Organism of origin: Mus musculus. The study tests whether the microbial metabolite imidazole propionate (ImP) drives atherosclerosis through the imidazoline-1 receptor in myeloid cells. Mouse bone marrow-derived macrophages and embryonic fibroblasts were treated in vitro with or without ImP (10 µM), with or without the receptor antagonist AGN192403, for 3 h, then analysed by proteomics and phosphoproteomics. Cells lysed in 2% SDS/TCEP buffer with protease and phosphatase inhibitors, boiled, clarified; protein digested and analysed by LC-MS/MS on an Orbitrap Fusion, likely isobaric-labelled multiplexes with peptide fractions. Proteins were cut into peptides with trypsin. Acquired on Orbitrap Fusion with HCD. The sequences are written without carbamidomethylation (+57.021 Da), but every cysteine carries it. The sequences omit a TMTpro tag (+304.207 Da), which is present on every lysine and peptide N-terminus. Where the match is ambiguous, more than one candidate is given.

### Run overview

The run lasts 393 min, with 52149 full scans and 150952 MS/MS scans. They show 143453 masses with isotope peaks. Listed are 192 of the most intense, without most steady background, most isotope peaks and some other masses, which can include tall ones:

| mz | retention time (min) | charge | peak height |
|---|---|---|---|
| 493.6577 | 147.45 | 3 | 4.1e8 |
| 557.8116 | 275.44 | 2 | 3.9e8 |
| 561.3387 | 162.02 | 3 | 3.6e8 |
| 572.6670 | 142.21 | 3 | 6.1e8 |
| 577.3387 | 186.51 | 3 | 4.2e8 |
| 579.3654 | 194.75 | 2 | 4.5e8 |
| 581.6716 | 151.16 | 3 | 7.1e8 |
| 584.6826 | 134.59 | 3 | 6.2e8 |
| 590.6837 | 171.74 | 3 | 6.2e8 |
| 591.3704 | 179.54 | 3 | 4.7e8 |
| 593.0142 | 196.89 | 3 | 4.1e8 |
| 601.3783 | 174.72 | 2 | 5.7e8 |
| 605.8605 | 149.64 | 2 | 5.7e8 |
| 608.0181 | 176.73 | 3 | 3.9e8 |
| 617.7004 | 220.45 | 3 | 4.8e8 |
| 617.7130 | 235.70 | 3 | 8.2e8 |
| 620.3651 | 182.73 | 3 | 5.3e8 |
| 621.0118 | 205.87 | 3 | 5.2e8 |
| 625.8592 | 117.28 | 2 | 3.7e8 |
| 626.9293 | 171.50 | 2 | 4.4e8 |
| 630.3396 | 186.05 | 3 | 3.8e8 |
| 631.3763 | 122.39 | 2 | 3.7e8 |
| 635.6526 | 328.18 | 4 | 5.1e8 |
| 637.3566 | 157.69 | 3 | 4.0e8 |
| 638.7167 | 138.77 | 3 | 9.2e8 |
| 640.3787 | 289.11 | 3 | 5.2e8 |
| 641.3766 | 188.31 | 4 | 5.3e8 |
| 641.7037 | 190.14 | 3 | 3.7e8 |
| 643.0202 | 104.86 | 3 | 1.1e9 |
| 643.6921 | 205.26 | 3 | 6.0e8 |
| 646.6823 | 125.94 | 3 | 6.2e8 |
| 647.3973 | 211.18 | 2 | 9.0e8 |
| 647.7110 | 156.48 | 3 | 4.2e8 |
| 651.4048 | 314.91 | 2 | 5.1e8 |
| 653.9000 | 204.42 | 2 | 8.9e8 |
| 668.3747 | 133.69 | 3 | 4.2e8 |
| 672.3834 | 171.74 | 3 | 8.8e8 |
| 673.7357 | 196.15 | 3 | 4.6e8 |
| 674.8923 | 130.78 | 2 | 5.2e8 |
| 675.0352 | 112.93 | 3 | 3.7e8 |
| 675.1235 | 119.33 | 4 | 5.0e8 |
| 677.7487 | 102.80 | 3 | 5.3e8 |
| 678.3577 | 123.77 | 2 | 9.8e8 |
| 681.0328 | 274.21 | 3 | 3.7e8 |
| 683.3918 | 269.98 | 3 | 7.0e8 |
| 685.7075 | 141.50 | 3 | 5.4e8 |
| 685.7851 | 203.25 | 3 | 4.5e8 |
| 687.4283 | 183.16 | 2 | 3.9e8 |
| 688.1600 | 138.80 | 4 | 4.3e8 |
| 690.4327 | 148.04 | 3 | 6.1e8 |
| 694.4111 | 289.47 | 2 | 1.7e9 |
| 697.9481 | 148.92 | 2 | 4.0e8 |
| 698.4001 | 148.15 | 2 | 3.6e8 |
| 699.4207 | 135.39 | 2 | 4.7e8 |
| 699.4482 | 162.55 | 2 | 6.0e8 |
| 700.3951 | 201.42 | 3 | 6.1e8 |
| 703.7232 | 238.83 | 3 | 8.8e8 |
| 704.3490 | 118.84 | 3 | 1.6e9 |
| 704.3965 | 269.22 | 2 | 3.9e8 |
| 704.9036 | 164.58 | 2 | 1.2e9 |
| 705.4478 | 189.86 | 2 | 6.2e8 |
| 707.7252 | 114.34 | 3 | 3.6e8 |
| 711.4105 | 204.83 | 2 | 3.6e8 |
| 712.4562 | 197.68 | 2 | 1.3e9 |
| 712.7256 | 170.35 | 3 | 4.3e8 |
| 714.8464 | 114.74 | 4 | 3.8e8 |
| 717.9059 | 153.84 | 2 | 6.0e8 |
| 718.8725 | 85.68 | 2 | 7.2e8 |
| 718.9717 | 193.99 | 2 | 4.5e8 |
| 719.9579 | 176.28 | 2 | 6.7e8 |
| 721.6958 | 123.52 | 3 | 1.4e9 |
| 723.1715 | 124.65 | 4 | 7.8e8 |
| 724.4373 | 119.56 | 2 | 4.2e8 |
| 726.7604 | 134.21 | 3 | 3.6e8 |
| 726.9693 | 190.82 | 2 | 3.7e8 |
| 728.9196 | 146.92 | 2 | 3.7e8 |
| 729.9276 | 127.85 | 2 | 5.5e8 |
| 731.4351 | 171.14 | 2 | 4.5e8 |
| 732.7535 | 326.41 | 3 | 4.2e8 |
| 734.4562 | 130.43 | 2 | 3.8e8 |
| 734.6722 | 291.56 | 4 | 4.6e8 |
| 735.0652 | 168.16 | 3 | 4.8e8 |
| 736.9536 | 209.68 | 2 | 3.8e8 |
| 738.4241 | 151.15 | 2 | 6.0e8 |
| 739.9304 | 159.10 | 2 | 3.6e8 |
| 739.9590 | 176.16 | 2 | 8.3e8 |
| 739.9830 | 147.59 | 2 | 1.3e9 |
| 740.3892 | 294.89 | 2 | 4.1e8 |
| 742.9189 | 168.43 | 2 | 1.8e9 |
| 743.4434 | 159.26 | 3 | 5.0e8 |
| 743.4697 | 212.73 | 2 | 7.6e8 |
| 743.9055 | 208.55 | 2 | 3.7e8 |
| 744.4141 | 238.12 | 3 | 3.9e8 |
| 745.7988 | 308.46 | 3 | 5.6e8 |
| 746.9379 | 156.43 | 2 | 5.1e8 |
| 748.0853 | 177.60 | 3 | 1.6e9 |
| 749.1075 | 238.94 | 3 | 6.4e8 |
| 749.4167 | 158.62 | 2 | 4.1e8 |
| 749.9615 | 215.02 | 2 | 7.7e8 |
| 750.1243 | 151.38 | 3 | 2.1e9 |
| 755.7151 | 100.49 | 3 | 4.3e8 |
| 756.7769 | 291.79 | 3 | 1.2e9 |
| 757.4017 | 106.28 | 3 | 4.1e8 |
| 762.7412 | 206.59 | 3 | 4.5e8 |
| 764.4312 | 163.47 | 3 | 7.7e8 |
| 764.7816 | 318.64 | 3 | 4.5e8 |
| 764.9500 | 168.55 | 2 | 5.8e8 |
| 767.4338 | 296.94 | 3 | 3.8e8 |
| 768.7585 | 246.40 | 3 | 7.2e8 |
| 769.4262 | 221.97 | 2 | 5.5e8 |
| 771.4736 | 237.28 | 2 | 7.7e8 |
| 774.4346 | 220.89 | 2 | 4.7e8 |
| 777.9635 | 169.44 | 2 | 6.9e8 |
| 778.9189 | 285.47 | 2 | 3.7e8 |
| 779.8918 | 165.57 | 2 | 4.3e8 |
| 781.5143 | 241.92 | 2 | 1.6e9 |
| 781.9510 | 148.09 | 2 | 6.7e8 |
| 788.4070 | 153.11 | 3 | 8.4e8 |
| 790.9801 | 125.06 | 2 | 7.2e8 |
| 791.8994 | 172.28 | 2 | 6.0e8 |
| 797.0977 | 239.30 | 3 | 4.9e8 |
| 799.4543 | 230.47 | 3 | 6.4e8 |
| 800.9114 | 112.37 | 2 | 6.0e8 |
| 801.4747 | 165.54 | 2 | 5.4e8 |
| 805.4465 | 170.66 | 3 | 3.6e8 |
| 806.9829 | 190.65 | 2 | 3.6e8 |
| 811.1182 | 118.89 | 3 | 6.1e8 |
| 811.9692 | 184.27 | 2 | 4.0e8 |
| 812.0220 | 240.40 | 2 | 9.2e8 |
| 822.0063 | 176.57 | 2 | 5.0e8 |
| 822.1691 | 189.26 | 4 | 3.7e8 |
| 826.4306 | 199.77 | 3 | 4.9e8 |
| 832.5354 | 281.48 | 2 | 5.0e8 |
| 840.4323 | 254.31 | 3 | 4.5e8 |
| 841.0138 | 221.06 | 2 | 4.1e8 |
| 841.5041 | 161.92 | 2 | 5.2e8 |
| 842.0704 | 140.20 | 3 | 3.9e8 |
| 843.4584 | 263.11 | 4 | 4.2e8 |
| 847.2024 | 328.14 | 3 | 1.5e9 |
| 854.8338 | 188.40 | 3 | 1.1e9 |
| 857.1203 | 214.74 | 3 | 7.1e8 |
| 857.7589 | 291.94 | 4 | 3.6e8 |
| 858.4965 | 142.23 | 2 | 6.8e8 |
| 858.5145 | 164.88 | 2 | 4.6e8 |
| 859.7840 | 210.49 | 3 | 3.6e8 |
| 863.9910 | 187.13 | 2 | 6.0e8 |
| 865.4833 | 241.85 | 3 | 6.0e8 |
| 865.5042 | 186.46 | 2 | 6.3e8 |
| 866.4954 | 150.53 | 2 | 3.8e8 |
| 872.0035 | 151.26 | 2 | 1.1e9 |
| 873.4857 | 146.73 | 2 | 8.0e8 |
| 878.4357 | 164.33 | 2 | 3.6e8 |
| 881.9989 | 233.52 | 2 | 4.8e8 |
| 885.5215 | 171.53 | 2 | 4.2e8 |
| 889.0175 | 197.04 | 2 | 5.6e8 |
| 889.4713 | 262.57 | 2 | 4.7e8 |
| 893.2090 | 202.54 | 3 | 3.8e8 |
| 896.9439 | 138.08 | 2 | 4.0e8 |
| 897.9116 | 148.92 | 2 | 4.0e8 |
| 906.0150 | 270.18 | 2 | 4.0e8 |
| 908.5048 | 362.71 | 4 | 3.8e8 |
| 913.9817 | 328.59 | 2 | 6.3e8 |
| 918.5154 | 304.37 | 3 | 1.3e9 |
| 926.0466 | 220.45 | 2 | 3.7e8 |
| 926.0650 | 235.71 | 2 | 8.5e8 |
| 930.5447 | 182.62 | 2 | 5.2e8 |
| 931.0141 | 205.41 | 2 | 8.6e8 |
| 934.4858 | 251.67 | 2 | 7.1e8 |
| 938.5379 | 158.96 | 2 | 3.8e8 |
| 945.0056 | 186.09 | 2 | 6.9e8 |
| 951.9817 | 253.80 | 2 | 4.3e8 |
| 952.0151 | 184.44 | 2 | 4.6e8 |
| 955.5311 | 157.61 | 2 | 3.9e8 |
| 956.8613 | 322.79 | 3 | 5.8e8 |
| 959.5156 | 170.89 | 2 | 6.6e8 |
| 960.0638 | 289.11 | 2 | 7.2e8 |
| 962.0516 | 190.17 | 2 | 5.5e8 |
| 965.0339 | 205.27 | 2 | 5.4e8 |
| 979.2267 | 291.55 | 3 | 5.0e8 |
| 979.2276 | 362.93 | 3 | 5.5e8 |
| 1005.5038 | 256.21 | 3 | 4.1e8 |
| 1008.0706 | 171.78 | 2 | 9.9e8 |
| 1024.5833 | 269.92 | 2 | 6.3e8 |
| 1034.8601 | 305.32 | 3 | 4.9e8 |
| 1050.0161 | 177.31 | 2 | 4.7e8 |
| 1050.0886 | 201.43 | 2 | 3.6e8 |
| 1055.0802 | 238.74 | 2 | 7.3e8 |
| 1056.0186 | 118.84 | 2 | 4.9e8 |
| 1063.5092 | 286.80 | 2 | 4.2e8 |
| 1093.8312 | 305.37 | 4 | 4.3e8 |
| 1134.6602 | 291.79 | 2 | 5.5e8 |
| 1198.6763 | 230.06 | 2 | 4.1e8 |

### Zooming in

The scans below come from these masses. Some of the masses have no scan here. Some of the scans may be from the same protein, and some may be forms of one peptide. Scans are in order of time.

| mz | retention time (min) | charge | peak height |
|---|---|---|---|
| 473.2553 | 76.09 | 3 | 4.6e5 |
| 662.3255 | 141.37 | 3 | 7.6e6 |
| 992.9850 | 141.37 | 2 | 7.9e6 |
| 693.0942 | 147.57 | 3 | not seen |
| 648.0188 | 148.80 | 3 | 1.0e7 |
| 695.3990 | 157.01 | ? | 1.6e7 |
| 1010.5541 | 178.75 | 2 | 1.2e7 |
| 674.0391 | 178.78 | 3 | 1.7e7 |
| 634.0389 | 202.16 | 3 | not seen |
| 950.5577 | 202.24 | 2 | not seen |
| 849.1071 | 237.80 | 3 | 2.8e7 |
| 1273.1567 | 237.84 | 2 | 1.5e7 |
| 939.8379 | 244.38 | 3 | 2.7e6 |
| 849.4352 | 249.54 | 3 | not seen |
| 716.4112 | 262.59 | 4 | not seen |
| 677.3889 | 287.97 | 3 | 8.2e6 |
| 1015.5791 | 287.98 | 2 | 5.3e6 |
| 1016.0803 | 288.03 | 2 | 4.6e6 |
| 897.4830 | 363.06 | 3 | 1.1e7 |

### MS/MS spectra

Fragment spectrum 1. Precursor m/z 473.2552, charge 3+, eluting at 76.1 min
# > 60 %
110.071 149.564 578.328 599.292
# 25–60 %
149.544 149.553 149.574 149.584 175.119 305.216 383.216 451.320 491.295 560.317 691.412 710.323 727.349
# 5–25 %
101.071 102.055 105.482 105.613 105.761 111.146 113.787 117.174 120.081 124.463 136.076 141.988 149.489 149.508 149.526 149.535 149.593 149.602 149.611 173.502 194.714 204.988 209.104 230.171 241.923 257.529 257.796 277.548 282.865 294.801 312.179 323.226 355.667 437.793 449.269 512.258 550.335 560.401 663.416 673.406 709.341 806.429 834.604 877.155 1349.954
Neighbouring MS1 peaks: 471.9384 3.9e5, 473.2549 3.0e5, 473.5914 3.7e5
Rank 1: WSLQSEAHR (prob. 99%)
Source protein: Fascin (Fscn1, Q61553)
Peak identities:
y1: 175.119
y2: 312.179
y3: 383.216
y4: 512.258
y5: 599.292
y6: 727.349
b1: 491.295
b2: 578.328
b3: 691.412
y6-H2O: 709.341
y6-NH3: 710.323
y6-NH3++: 355.667
b2-H2O: 560.317
b3-H2O: 673.406
a2: 550.335
a3: 663.416
internal-AH: 209.104
immonium Q: 101.071
immonium E: 102.055
immonium H: 110.071
whole tag: 305.216

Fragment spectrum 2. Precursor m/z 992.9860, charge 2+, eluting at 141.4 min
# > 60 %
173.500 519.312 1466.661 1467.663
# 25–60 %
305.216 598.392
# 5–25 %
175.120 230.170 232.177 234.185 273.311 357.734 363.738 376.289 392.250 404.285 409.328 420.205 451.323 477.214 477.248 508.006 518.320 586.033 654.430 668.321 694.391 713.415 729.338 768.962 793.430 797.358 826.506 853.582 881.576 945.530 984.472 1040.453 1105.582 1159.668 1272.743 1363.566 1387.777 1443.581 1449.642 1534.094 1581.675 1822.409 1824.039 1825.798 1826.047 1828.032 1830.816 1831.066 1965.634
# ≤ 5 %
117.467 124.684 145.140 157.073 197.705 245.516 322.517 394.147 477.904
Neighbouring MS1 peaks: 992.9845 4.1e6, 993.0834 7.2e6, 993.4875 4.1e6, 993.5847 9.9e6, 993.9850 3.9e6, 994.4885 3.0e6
Rank 1: VDPTVENEETFMNR (prob. 99%)
Source protein: Mortality factor 4-like protein 1 (Morf4l1, P60762)
Peak identities:
y1: 175.120
y3: 420.205
y5: 668.321
y6: 797.358
y8: 1040.453
y12: 1466.661
y13: 1581.675
b1: 404.285
b2: 519.312
b6: 945.530
y12-NH3: 1449.642
a1: 376.289
prec-NH3++: 984.472
whole tag: 305.216
y12 isotope: 1467.663
Likely also present: SGKYDLDFK, charge 2, m/z 993.08; its peaks: y1 451.323, y2 598.392, y3 713.415, y4 826.506, b3 881.576, b5 1159.668, b6 1272.743, b7 1387.777

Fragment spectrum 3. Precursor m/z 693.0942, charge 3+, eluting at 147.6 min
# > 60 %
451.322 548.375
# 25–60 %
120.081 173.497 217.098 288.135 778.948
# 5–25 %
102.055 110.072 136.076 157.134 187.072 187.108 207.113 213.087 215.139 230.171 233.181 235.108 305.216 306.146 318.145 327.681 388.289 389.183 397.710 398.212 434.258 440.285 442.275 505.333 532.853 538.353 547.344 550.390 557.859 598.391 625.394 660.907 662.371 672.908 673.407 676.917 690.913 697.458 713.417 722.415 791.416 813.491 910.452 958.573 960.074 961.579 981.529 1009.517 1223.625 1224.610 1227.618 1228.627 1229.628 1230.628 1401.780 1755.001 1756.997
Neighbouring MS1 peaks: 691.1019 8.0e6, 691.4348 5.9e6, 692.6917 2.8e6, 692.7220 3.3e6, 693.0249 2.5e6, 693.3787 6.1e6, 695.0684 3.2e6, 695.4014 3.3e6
Rank 1: KVVEQGMFVK (prob. 99%)
Source protein: Ubiquitin carboxyl-terminal hydrolase 15 (Usp15, Q8R5H1)
Peak identities:
y1: 451.322
y2: 550.390
y3: 697.458
b4++: 532.853
b6++: 625.394
b7++: 690.913
y9-NH3++: 662.371
immonium E: 102.055
immonium F: 120.081
whole tag: 305.216

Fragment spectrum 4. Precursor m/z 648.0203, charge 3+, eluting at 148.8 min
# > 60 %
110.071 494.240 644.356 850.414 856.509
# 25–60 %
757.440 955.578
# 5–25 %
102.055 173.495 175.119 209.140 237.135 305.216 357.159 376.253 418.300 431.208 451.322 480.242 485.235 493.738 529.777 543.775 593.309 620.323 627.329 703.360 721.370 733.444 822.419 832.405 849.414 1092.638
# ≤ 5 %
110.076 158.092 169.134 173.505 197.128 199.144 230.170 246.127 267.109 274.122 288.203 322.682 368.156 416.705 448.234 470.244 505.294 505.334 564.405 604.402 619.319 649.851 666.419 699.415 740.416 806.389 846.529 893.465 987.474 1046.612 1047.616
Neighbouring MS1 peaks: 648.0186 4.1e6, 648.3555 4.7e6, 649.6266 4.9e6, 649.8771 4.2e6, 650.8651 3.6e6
Rank 1: AEDTEHVVIPVCLR (prob. 99%)
Source protein: Ubiquitin carboxyl-terminal hydrolase 15 (Usp15, Q8R5H1)
Peak identities:
y1: 175.119
y2: 288.203
y3: 448.234
y5: 644.356
y5++: 322.682
y6: 757.440
y7: 856.509
y8: 955.578
y9: 1092.638
b1: 376.253
b2: 505.294
b3: 620.323
b4: 721.370
b5: 850.414
b6: 987.474
b6++: 494.240
b7++: 543.775
b8++: 593.309
b9++: 649.851
y1-NH3: 158.092
y3-NH3: 431.208
y5-NH3: 627.329
y6-NH3: 740.416
b4-H2O: 703.360
b5-H2O: 832.405
b6-H2O++: 485.235
a5: 822.419
internal-PV-CO: 169.134
internal-PV: 197.128
internal-VV: 199.144
internal-HV-CO: 209.140
internal-HV: 237.135
internal-CL-CO: 246.127
internal-EH: 267.109
internal-CL: 274.122
internal-PVC: 357.159
internal-TEH: 368.156
internal-IPVC: 470.244
immonium E: 102.055
immonium H: 110.071
whole tag: 305.216

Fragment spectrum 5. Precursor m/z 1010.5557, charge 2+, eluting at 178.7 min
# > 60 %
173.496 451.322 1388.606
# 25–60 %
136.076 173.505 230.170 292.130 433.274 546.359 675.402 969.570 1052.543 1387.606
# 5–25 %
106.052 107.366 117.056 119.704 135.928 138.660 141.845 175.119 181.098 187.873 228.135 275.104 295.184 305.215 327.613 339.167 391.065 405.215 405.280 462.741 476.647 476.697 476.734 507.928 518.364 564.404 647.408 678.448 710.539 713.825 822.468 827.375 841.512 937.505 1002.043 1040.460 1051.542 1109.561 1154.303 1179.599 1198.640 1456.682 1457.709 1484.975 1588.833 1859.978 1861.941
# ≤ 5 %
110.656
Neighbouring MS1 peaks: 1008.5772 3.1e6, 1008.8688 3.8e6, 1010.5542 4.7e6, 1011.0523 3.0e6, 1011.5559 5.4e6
Rank 1: QLEFNDGAYNIK (prob. 99%)
Source protein: Fascin (Fscn1, Q61553)
Peak identities:
y1: 451.322
y2: 564.404
y3: 678.448
y4: 841.512
y6: 969.570
y8: 1198.640
b1: 433.274
b2: 546.359
b3: 675.402
b4: 822.468
b6: 1051.542
b8: 1179.599
a1: 405.280
a2: 518.364
a3: 647.408
prec-NH3++: 1002.043
internal-NI: 228.135
internal-GAY: 292.130
immonium Y: 136.076
whole tag: 305.215
b6 isotope: 1052.543

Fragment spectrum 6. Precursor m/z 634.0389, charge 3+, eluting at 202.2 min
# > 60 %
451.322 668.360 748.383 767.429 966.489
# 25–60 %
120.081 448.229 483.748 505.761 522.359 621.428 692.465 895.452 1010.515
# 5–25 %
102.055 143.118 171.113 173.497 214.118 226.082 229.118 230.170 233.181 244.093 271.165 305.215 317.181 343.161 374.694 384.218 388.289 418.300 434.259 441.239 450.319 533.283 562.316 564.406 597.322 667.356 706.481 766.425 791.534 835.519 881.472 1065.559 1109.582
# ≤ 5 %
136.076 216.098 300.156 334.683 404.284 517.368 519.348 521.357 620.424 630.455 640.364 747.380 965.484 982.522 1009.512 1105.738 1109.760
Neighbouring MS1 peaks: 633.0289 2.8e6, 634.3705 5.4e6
Rank 1: EYAVNEVVAGIK (prob. 99%)
Source protein: Mortality factor 4-like protein 1 (Morf4l1, P60762)
Peak identities:
y1: 451.322
y2: 564.406
y3: 621.428
y4: 692.465
y5: 791.534
b1: 434.259
b2: 597.322
b3: 668.360
b4: 767.429
b5: 881.472
b6: 1010.515
b7: 1109.582
a3: 640.364
a6: 982.522
internal-VNE: 343.161
immonium E: 102.055
immonium Y: 136.076
whole tag: 305.215
Likely also present: EQADFAVEALAK, charge 3, m/z 634.03; its peaks: y2 522.359, b2 562.316, y4 706.481, b4 748.383, y5 835.519, b5 895.452, b6 966.489, b7 1065.559

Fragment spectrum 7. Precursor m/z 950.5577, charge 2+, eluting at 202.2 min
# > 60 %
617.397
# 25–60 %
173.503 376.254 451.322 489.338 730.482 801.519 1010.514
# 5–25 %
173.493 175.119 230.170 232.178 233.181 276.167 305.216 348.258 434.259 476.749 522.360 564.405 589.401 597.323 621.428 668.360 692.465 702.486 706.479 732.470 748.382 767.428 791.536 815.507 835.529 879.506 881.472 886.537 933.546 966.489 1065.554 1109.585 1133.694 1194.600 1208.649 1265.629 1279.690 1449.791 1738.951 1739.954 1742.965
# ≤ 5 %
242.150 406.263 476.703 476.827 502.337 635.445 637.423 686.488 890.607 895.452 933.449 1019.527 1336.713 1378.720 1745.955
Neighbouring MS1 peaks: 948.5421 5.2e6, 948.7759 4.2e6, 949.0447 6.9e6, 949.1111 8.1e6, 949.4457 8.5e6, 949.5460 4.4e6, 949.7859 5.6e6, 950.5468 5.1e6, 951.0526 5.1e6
The same neutral mass as scan 6, at another charge and at about the same time. The peaks in common include that scan's b5, b6, b7, y1, y2, y3, y4 and y5.
Rank 1: EYAVNEVVAGIK (prob. 99%)
Source protein: Mortality factor 4-like protein 1 (Morf4l1, P60762)
Peak identities:
y1: 451.322
y2: 564.405
y3: 621.428
y4: 692.465
y5: 791.536
y6: 890.607
y8: 1133.694
b1: 434.259
b2: 597.323
b3: 668.360
b4: 767.428
b5: 881.472
b6: 1010.514
b7: 1109.585
b8: 1208.649
b9: 1279.690
b10: 1336.713
b11: 1449.791
a1: 406.263
internal-AGI: 242.150
whole tag: 305.216
Likely also present: EQADFAVEALAK, charge 2, m/z 950.54; its peaks: y2 522.360, y3 635.445, y4 706.479, b4 748.382, y5 835.529, b5 895.452, b6 966.489, b7 1065.554, b8 1194.600, b10 1378.720

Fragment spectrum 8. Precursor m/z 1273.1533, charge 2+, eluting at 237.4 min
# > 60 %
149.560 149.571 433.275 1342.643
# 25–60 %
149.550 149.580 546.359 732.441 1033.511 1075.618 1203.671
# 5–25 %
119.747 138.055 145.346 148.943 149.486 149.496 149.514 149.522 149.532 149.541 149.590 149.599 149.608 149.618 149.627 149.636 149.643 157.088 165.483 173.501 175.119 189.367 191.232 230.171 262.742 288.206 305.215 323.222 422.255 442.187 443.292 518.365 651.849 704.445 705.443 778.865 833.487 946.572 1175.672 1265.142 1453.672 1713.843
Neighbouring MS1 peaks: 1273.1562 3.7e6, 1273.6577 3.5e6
Rank 1: QIWTLEQPPDEAGSAAVCLR (prob. 99%)
Source protein: Fascin (Fscn1, Q61553)
Peak identities:
y1: 175.119
y2: 288.206
y10: 1033.511
y13: 1342.643
b1: 433.275
b2: 546.359
b3: 732.441
b4: 833.487
b5: 946.572
b6: 1075.618
b7: 1203.671
y14-NH3: 1453.672
a2: 518.365
a3: 704.445
a7: 1175.672
whole tag: 305.215

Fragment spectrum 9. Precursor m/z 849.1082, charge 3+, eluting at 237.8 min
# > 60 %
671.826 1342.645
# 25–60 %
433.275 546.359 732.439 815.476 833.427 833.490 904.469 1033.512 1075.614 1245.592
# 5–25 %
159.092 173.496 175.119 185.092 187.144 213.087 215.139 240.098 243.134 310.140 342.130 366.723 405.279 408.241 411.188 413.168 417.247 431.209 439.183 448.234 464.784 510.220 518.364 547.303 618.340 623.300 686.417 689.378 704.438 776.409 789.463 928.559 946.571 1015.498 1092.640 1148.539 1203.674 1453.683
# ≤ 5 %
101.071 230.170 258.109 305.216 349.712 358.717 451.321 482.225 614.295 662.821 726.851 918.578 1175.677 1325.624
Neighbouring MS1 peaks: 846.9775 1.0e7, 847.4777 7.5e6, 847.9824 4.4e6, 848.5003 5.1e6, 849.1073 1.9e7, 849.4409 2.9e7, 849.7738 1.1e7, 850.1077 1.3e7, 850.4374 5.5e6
The same neutral mass as scan 8, in a different charge state and at about the same time. The peaks in common include that scan's b3, b4, b5, b6, b7, y1, y10 and y13.
Rank 1: QIWTLEQPPDEAGSAAVCLR (prob. 99%)
Source protein: Fascin (Fscn1, Q61553)
Peak identities:
y1: 175.119
y3: 448.234
y4: 547.303
y5: 618.340
y6: 689.378
y7: 776.409
y8: 833.427
y9: 904.469
y10: 1033.512
y11: 1148.539
y12: 1245.592
y12++: 623.300
y13: 1342.645
y13++: 671.826
b1: 433.275
b2: 546.359
b3: 732.439
b4: 833.490
b5: 946.571
b6: 1075.614
b7: 1203.674
y3-NH3: 431.209
y10-H2O: 1015.498
y12-H2O++: 614.295
y13-NH3: 1325.624
y13-H2O++: 662.821
y14-NH3: 1453.683
y14-H2O++: 726.851
b4-H2O: 815.476
b5-H2O: 928.559
a1: 405.279
a2: 518.364
a3: 704.438
a5: 918.578
a7: 1175.677
internal-PD-CO: 185.092
internal-TL-CO: 187.144
internal-PD: 213.087
internal-TL: 215.139
internal-EQ-H2O: 240.098
internal-LE: 243.134
internal-EQ: 258.109
internal-PPD: 310.140
internal-PDE: 342.130
internal-PDEA: 413.168
internal-PPDE: 439.183
internal-PPDEA: 510.220
immonium Q: 101.071
immonium W: 159.092
whole tag: 305.216

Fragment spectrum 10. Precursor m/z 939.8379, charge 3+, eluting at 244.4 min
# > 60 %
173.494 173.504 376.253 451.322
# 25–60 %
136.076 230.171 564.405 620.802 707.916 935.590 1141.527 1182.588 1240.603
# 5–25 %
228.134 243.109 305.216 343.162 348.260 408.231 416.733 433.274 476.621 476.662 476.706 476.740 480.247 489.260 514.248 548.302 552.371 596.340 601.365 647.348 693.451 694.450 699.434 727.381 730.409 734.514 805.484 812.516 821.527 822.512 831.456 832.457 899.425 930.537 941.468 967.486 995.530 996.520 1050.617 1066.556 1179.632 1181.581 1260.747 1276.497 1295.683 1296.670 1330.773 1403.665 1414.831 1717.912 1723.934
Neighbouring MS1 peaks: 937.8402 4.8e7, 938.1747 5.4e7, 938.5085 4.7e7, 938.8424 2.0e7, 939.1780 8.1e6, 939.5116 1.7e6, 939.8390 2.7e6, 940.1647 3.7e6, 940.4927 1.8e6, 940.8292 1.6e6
Rank 1: YQMGDQNVYPGPIDNSGLLK (prob. 90%)
Source protein: Ubiquitin carboxyl-terminal hydrolase 15 (Usp15, Q8R5H1)
Peak identities:
y1: 451.322
y2: 564.405
y4: 734.514
y6: 935.590
y7: 1050.617
y9: 1260.747
y11: 1414.831
y11++: 707.916
b2: 596.340
b3: 727.381
b5: 899.425
b7: 1141.527
b8: 1240.603
b9: 1403.665
internal-IDN: 343.162
internal-PGPID: 480.247
immonium Y: 136.076
whole tag: 305.216

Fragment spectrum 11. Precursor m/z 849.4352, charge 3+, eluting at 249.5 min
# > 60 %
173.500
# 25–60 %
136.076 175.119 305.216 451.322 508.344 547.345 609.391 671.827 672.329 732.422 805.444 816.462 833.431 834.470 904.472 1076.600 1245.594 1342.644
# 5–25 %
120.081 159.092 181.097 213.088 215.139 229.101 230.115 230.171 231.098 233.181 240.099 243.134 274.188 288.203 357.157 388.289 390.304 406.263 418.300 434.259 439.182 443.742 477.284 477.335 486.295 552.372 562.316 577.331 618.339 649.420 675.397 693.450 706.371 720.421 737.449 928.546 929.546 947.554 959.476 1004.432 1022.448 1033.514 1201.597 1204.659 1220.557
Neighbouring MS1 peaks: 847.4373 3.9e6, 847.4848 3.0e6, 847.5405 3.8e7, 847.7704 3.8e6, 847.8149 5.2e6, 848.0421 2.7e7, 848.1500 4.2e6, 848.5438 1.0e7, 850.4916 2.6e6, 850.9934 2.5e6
Against scan 9, the neutral mass is about 0.98 Da heavier. The peaks in common include scan 9's y1, y5, y8, y9, y10, y12, y13 and y13++. Shifted by that mass: that scan's b1 to 434.259, b2 to 547.345, b4 to 834.470, b5 to 947.554, b6 to 1076.600.
Rank 1: Q(deam)IWTLEQPPDEAGSAAVCLR (prob. 99%)
Source protein: Fascin (Fscn1, Q61553)
Peak identities:
y1: 175.119
y2: 288.203
y5: 618.339
y8: 833.431
y9: 904.472
y10: 1033.514
y12: 1245.594
y13: 1342.644
y13++: 671.827
b1: 434.259
b2: 547.345
b4: 834.470
b5: 947.554
b6: 1076.600
b7: 1204.659
b4-H2O: 816.462
b5-H2O: 929.546
a1: 406.263
internal-SAA: 230.115
internal-PPDE: 439.182
immonium W: 159.092
whole tag: 305.216
y13++ isotope: 672.329

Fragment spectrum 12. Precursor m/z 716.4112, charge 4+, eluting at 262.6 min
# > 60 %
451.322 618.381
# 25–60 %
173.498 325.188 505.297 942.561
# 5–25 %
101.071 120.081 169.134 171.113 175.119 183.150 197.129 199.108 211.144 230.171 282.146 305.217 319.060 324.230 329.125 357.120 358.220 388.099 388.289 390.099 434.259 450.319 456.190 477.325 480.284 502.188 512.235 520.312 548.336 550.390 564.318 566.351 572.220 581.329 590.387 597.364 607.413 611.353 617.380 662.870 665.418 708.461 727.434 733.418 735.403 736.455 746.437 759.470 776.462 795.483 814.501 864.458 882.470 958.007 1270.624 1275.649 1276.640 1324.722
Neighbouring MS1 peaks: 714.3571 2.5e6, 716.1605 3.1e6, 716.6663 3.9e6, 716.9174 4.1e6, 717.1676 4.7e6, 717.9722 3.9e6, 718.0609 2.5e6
Rank 1: EAIPVQPILSSVPTTETSTGVK (prob. 99%)
Source protein: Histone-lysine N-methyltransferase NSD3 (Nsd3, Q6P2L6)
Peak identities:
y1: 451.322
y2: 550.390
y3: 607.413
y4: 708.461
y10: 1324.722
y10++: 662.870
b1: 434.259
b2: 505.297
b3: 618.381
b5: 814.501
b6: 942.561
a3: 590.387
internal-PV-CO: 169.134
internal-PT-CO: 171.113
internal-IP-CO: 183.150
internal-PV: 197.129
internal-PT: 199.108
internal-IP: 211.144
internal-PIL: 324.230
internal-PVQ: 325.188
internal-PILSSV: 597.364
immonium Q: 101.071
whole tag: 305.217

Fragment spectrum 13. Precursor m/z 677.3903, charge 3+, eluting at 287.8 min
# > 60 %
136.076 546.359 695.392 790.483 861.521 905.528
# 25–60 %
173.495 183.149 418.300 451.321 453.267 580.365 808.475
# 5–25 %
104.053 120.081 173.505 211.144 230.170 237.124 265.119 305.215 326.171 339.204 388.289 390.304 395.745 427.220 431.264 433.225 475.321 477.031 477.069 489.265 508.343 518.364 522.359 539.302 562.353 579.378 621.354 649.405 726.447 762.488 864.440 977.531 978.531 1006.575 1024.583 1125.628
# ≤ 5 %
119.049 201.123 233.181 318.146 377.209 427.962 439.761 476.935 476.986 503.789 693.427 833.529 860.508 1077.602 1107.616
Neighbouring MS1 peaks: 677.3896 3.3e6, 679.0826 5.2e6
Rank 1: IGAMLAYTPLDEK (prob. 99%)
Source protein: Mortality factor 4-like protein 1 (Morf4l1, P60762) (or a close relative)
Peak identities:
y1: 451.321
y2: 580.365
y3: 695.392
y4: 808.475
y5: 905.528
y5++: 453.267
y6: 1006.575
y6++: 503.789
b1: 418.300
b2: 475.321
b3: 546.359
b5: 790.483
b6: 861.521
b7: 1024.583
b8: 1125.628
y2-H2O: 562.353
b8-H2O: 1107.616
a1: 390.304
a3: 518.364
a5: 762.488
a6: 833.529
internal-PL-CO: 183.149
internal-PL: 211.144
internal-YT-CO: 237.124
internal-YT: 265.119
internal-PLD: 326.171
internal-TPLD: 427.220
immonium M: 104.053
immonium Y: 136.076
whole tag: 305.215

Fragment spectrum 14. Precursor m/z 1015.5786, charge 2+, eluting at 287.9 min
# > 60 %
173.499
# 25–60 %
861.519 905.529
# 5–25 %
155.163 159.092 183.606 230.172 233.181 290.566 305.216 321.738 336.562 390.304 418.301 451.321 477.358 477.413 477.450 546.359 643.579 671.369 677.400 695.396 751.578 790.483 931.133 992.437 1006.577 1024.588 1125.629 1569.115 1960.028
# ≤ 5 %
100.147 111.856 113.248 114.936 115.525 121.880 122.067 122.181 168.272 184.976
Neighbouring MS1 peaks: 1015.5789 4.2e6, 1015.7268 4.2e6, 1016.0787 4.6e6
The same neutral mass as scan 13, in a different charge state and at about the same time. Shared peaks include that scan's b5, b6, b7, b8, y1, y3, y5 and y6.
Rank 1: IGAMLAYTPLDEK (prob. 99%)
Source protein: Mortality factor 4-like protein 1 (Morf4l1, P60762) (or a close relative)
Peak identities:
y1: 451.321
y3: 695.396
y5: 905.529
y6: 1006.577
b1: 418.301
b3: 546.359
b4: 677.400
b5: 790.483
b6: 861.519
b7: 1024.588
b8: 1125.629
a1: 390.304
whole tag: 305.216

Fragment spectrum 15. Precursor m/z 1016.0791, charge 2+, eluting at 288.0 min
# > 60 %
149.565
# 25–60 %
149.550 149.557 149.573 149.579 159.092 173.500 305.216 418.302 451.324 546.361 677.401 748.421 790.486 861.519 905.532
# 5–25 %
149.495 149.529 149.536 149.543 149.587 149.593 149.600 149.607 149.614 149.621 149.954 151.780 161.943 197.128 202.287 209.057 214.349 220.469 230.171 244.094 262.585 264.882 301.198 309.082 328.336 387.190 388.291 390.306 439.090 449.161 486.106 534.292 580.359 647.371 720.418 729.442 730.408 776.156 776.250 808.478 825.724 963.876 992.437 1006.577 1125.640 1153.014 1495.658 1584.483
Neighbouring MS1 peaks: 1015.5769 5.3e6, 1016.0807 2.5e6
Rank 1: IGAMLAYTPLDEK via the M+1 peak (prob. 99%)
Source protein: Mortality factor 4-like protein 1 (Morf4l1, P60762) (or a close relative)
Peak identities:
y1: 451.324
y2: 580.359
y4: 808.478
y5: 905.532
y6: 1006.577
b1: 418.302
b3: 546.361
b4: 677.401
b5: 790.486
b6: 861.519
b8: 1125.640
a1: 390.306
whole tag: 305.216

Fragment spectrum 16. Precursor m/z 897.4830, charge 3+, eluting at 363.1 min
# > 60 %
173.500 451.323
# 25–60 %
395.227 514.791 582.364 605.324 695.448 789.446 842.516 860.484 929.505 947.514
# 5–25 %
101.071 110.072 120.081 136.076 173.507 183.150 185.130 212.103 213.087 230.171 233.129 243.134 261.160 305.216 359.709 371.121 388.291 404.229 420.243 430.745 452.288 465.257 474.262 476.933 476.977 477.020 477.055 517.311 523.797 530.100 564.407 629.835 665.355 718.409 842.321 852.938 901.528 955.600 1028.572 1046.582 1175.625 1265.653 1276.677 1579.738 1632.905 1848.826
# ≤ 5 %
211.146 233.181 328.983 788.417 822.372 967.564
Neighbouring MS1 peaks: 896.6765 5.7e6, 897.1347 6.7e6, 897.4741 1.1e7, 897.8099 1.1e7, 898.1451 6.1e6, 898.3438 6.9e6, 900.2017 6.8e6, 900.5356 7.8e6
Rank 1: N(deam)GQLAASVETAGDSELFLMK (prob. 99%)
Source protein: Fascin (Fscn1, Q61553)
Peak identities:
y1: 451.323
y2: 582.364
y3: 695.448
y4: 842.516
y5: 955.600
b1: 420.243
b3: 605.324
b4: 718.409
b5: 789.446
b6: 860.484
b7: 947.514
b8: 1046.582
b9: 1175.625
b10: 1276.677
b7-H2O: 929.505
b8-H2O: 1028.572
internal-LA: 185.130
internal-EL: 243.134
internal-LF: 261.160
immonium Q: 101.071
immonium F: 120.081
whole tag: 305.216

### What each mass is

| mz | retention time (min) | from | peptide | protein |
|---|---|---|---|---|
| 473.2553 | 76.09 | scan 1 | WSLQSEAHR | Fscn1 |
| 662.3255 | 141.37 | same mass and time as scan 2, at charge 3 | VDPTVENEETFMNR | Morf4l1 |
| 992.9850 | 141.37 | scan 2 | VDPTVENEETFMNR | Morf4l1 |
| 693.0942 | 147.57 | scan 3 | KVVEQGMFVK | Usp15 |
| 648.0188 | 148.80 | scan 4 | AEDTEHVVIPVCLR | Usp15 |
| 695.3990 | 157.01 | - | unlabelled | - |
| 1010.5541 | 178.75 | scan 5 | QLEFNDGAYNIK | Fscn1 |
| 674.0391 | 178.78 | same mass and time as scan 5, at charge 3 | QLEFNDGAYNIK | Fscn1 |
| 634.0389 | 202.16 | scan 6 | EYAVNEVVAGIK | Morf4l1 |
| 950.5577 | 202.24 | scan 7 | EYAVNEVVAGIK | Morf4l1 |
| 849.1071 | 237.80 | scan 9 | QIWTLEQPPDEAGSAAVCLR | Fscn1 |
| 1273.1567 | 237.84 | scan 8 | QIWTLEQPPDEAGSAAVCLR | Fscn1 |
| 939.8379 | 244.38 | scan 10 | YQMGDQNVYPGPIDNSGLLK | Usp15 |
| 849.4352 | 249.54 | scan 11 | Q(deam)IWTLEQPPDEAGSAAVCLR | Fscn1 |
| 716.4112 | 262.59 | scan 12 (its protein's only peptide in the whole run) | EAIPVQPILSSVPTTETSTGVK | Nsd3 (rests on one peptide) |
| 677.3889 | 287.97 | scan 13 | IGAMLAYTPLDEK | Morf4l1 (or a close relative) |
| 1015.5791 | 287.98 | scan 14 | IGAMLAYTPLDEK | Morf4l1 (or a close relative) |
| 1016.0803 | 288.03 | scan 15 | IGAMLAYTPLDEK via the M+1 peak | Morf4l1 (or a close relative) |
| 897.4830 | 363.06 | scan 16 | N(deam)GQLAASVETAGDSELFLMK | Fscn1 |

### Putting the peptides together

- Scans 1, 5, 8, 9, 11 and 16: 4 peptides of Fascin (Fscn1, Q61553). These scans cover residues 44-63, 101-109, 360-379 and 415-426 of its 493 residues.
- Scans 2, 6, 7, 13, 14 and 15: 3 peptides of Mortality factor 4-like protein 1 (Morf4l1, P60762). These scans cover residues 179-192, 250-261 and 309-321 of its 362 residues. 1 of the peptides could also come from a close relative.
- Scans 3, 4 and 10: 3 peptides of Ubiquitin carboxyl-terminal hydrolase 15 (Usp15, Q8R5H1). These scans cover residues 53-72, 116-125 and 559-572 of its 981 residues.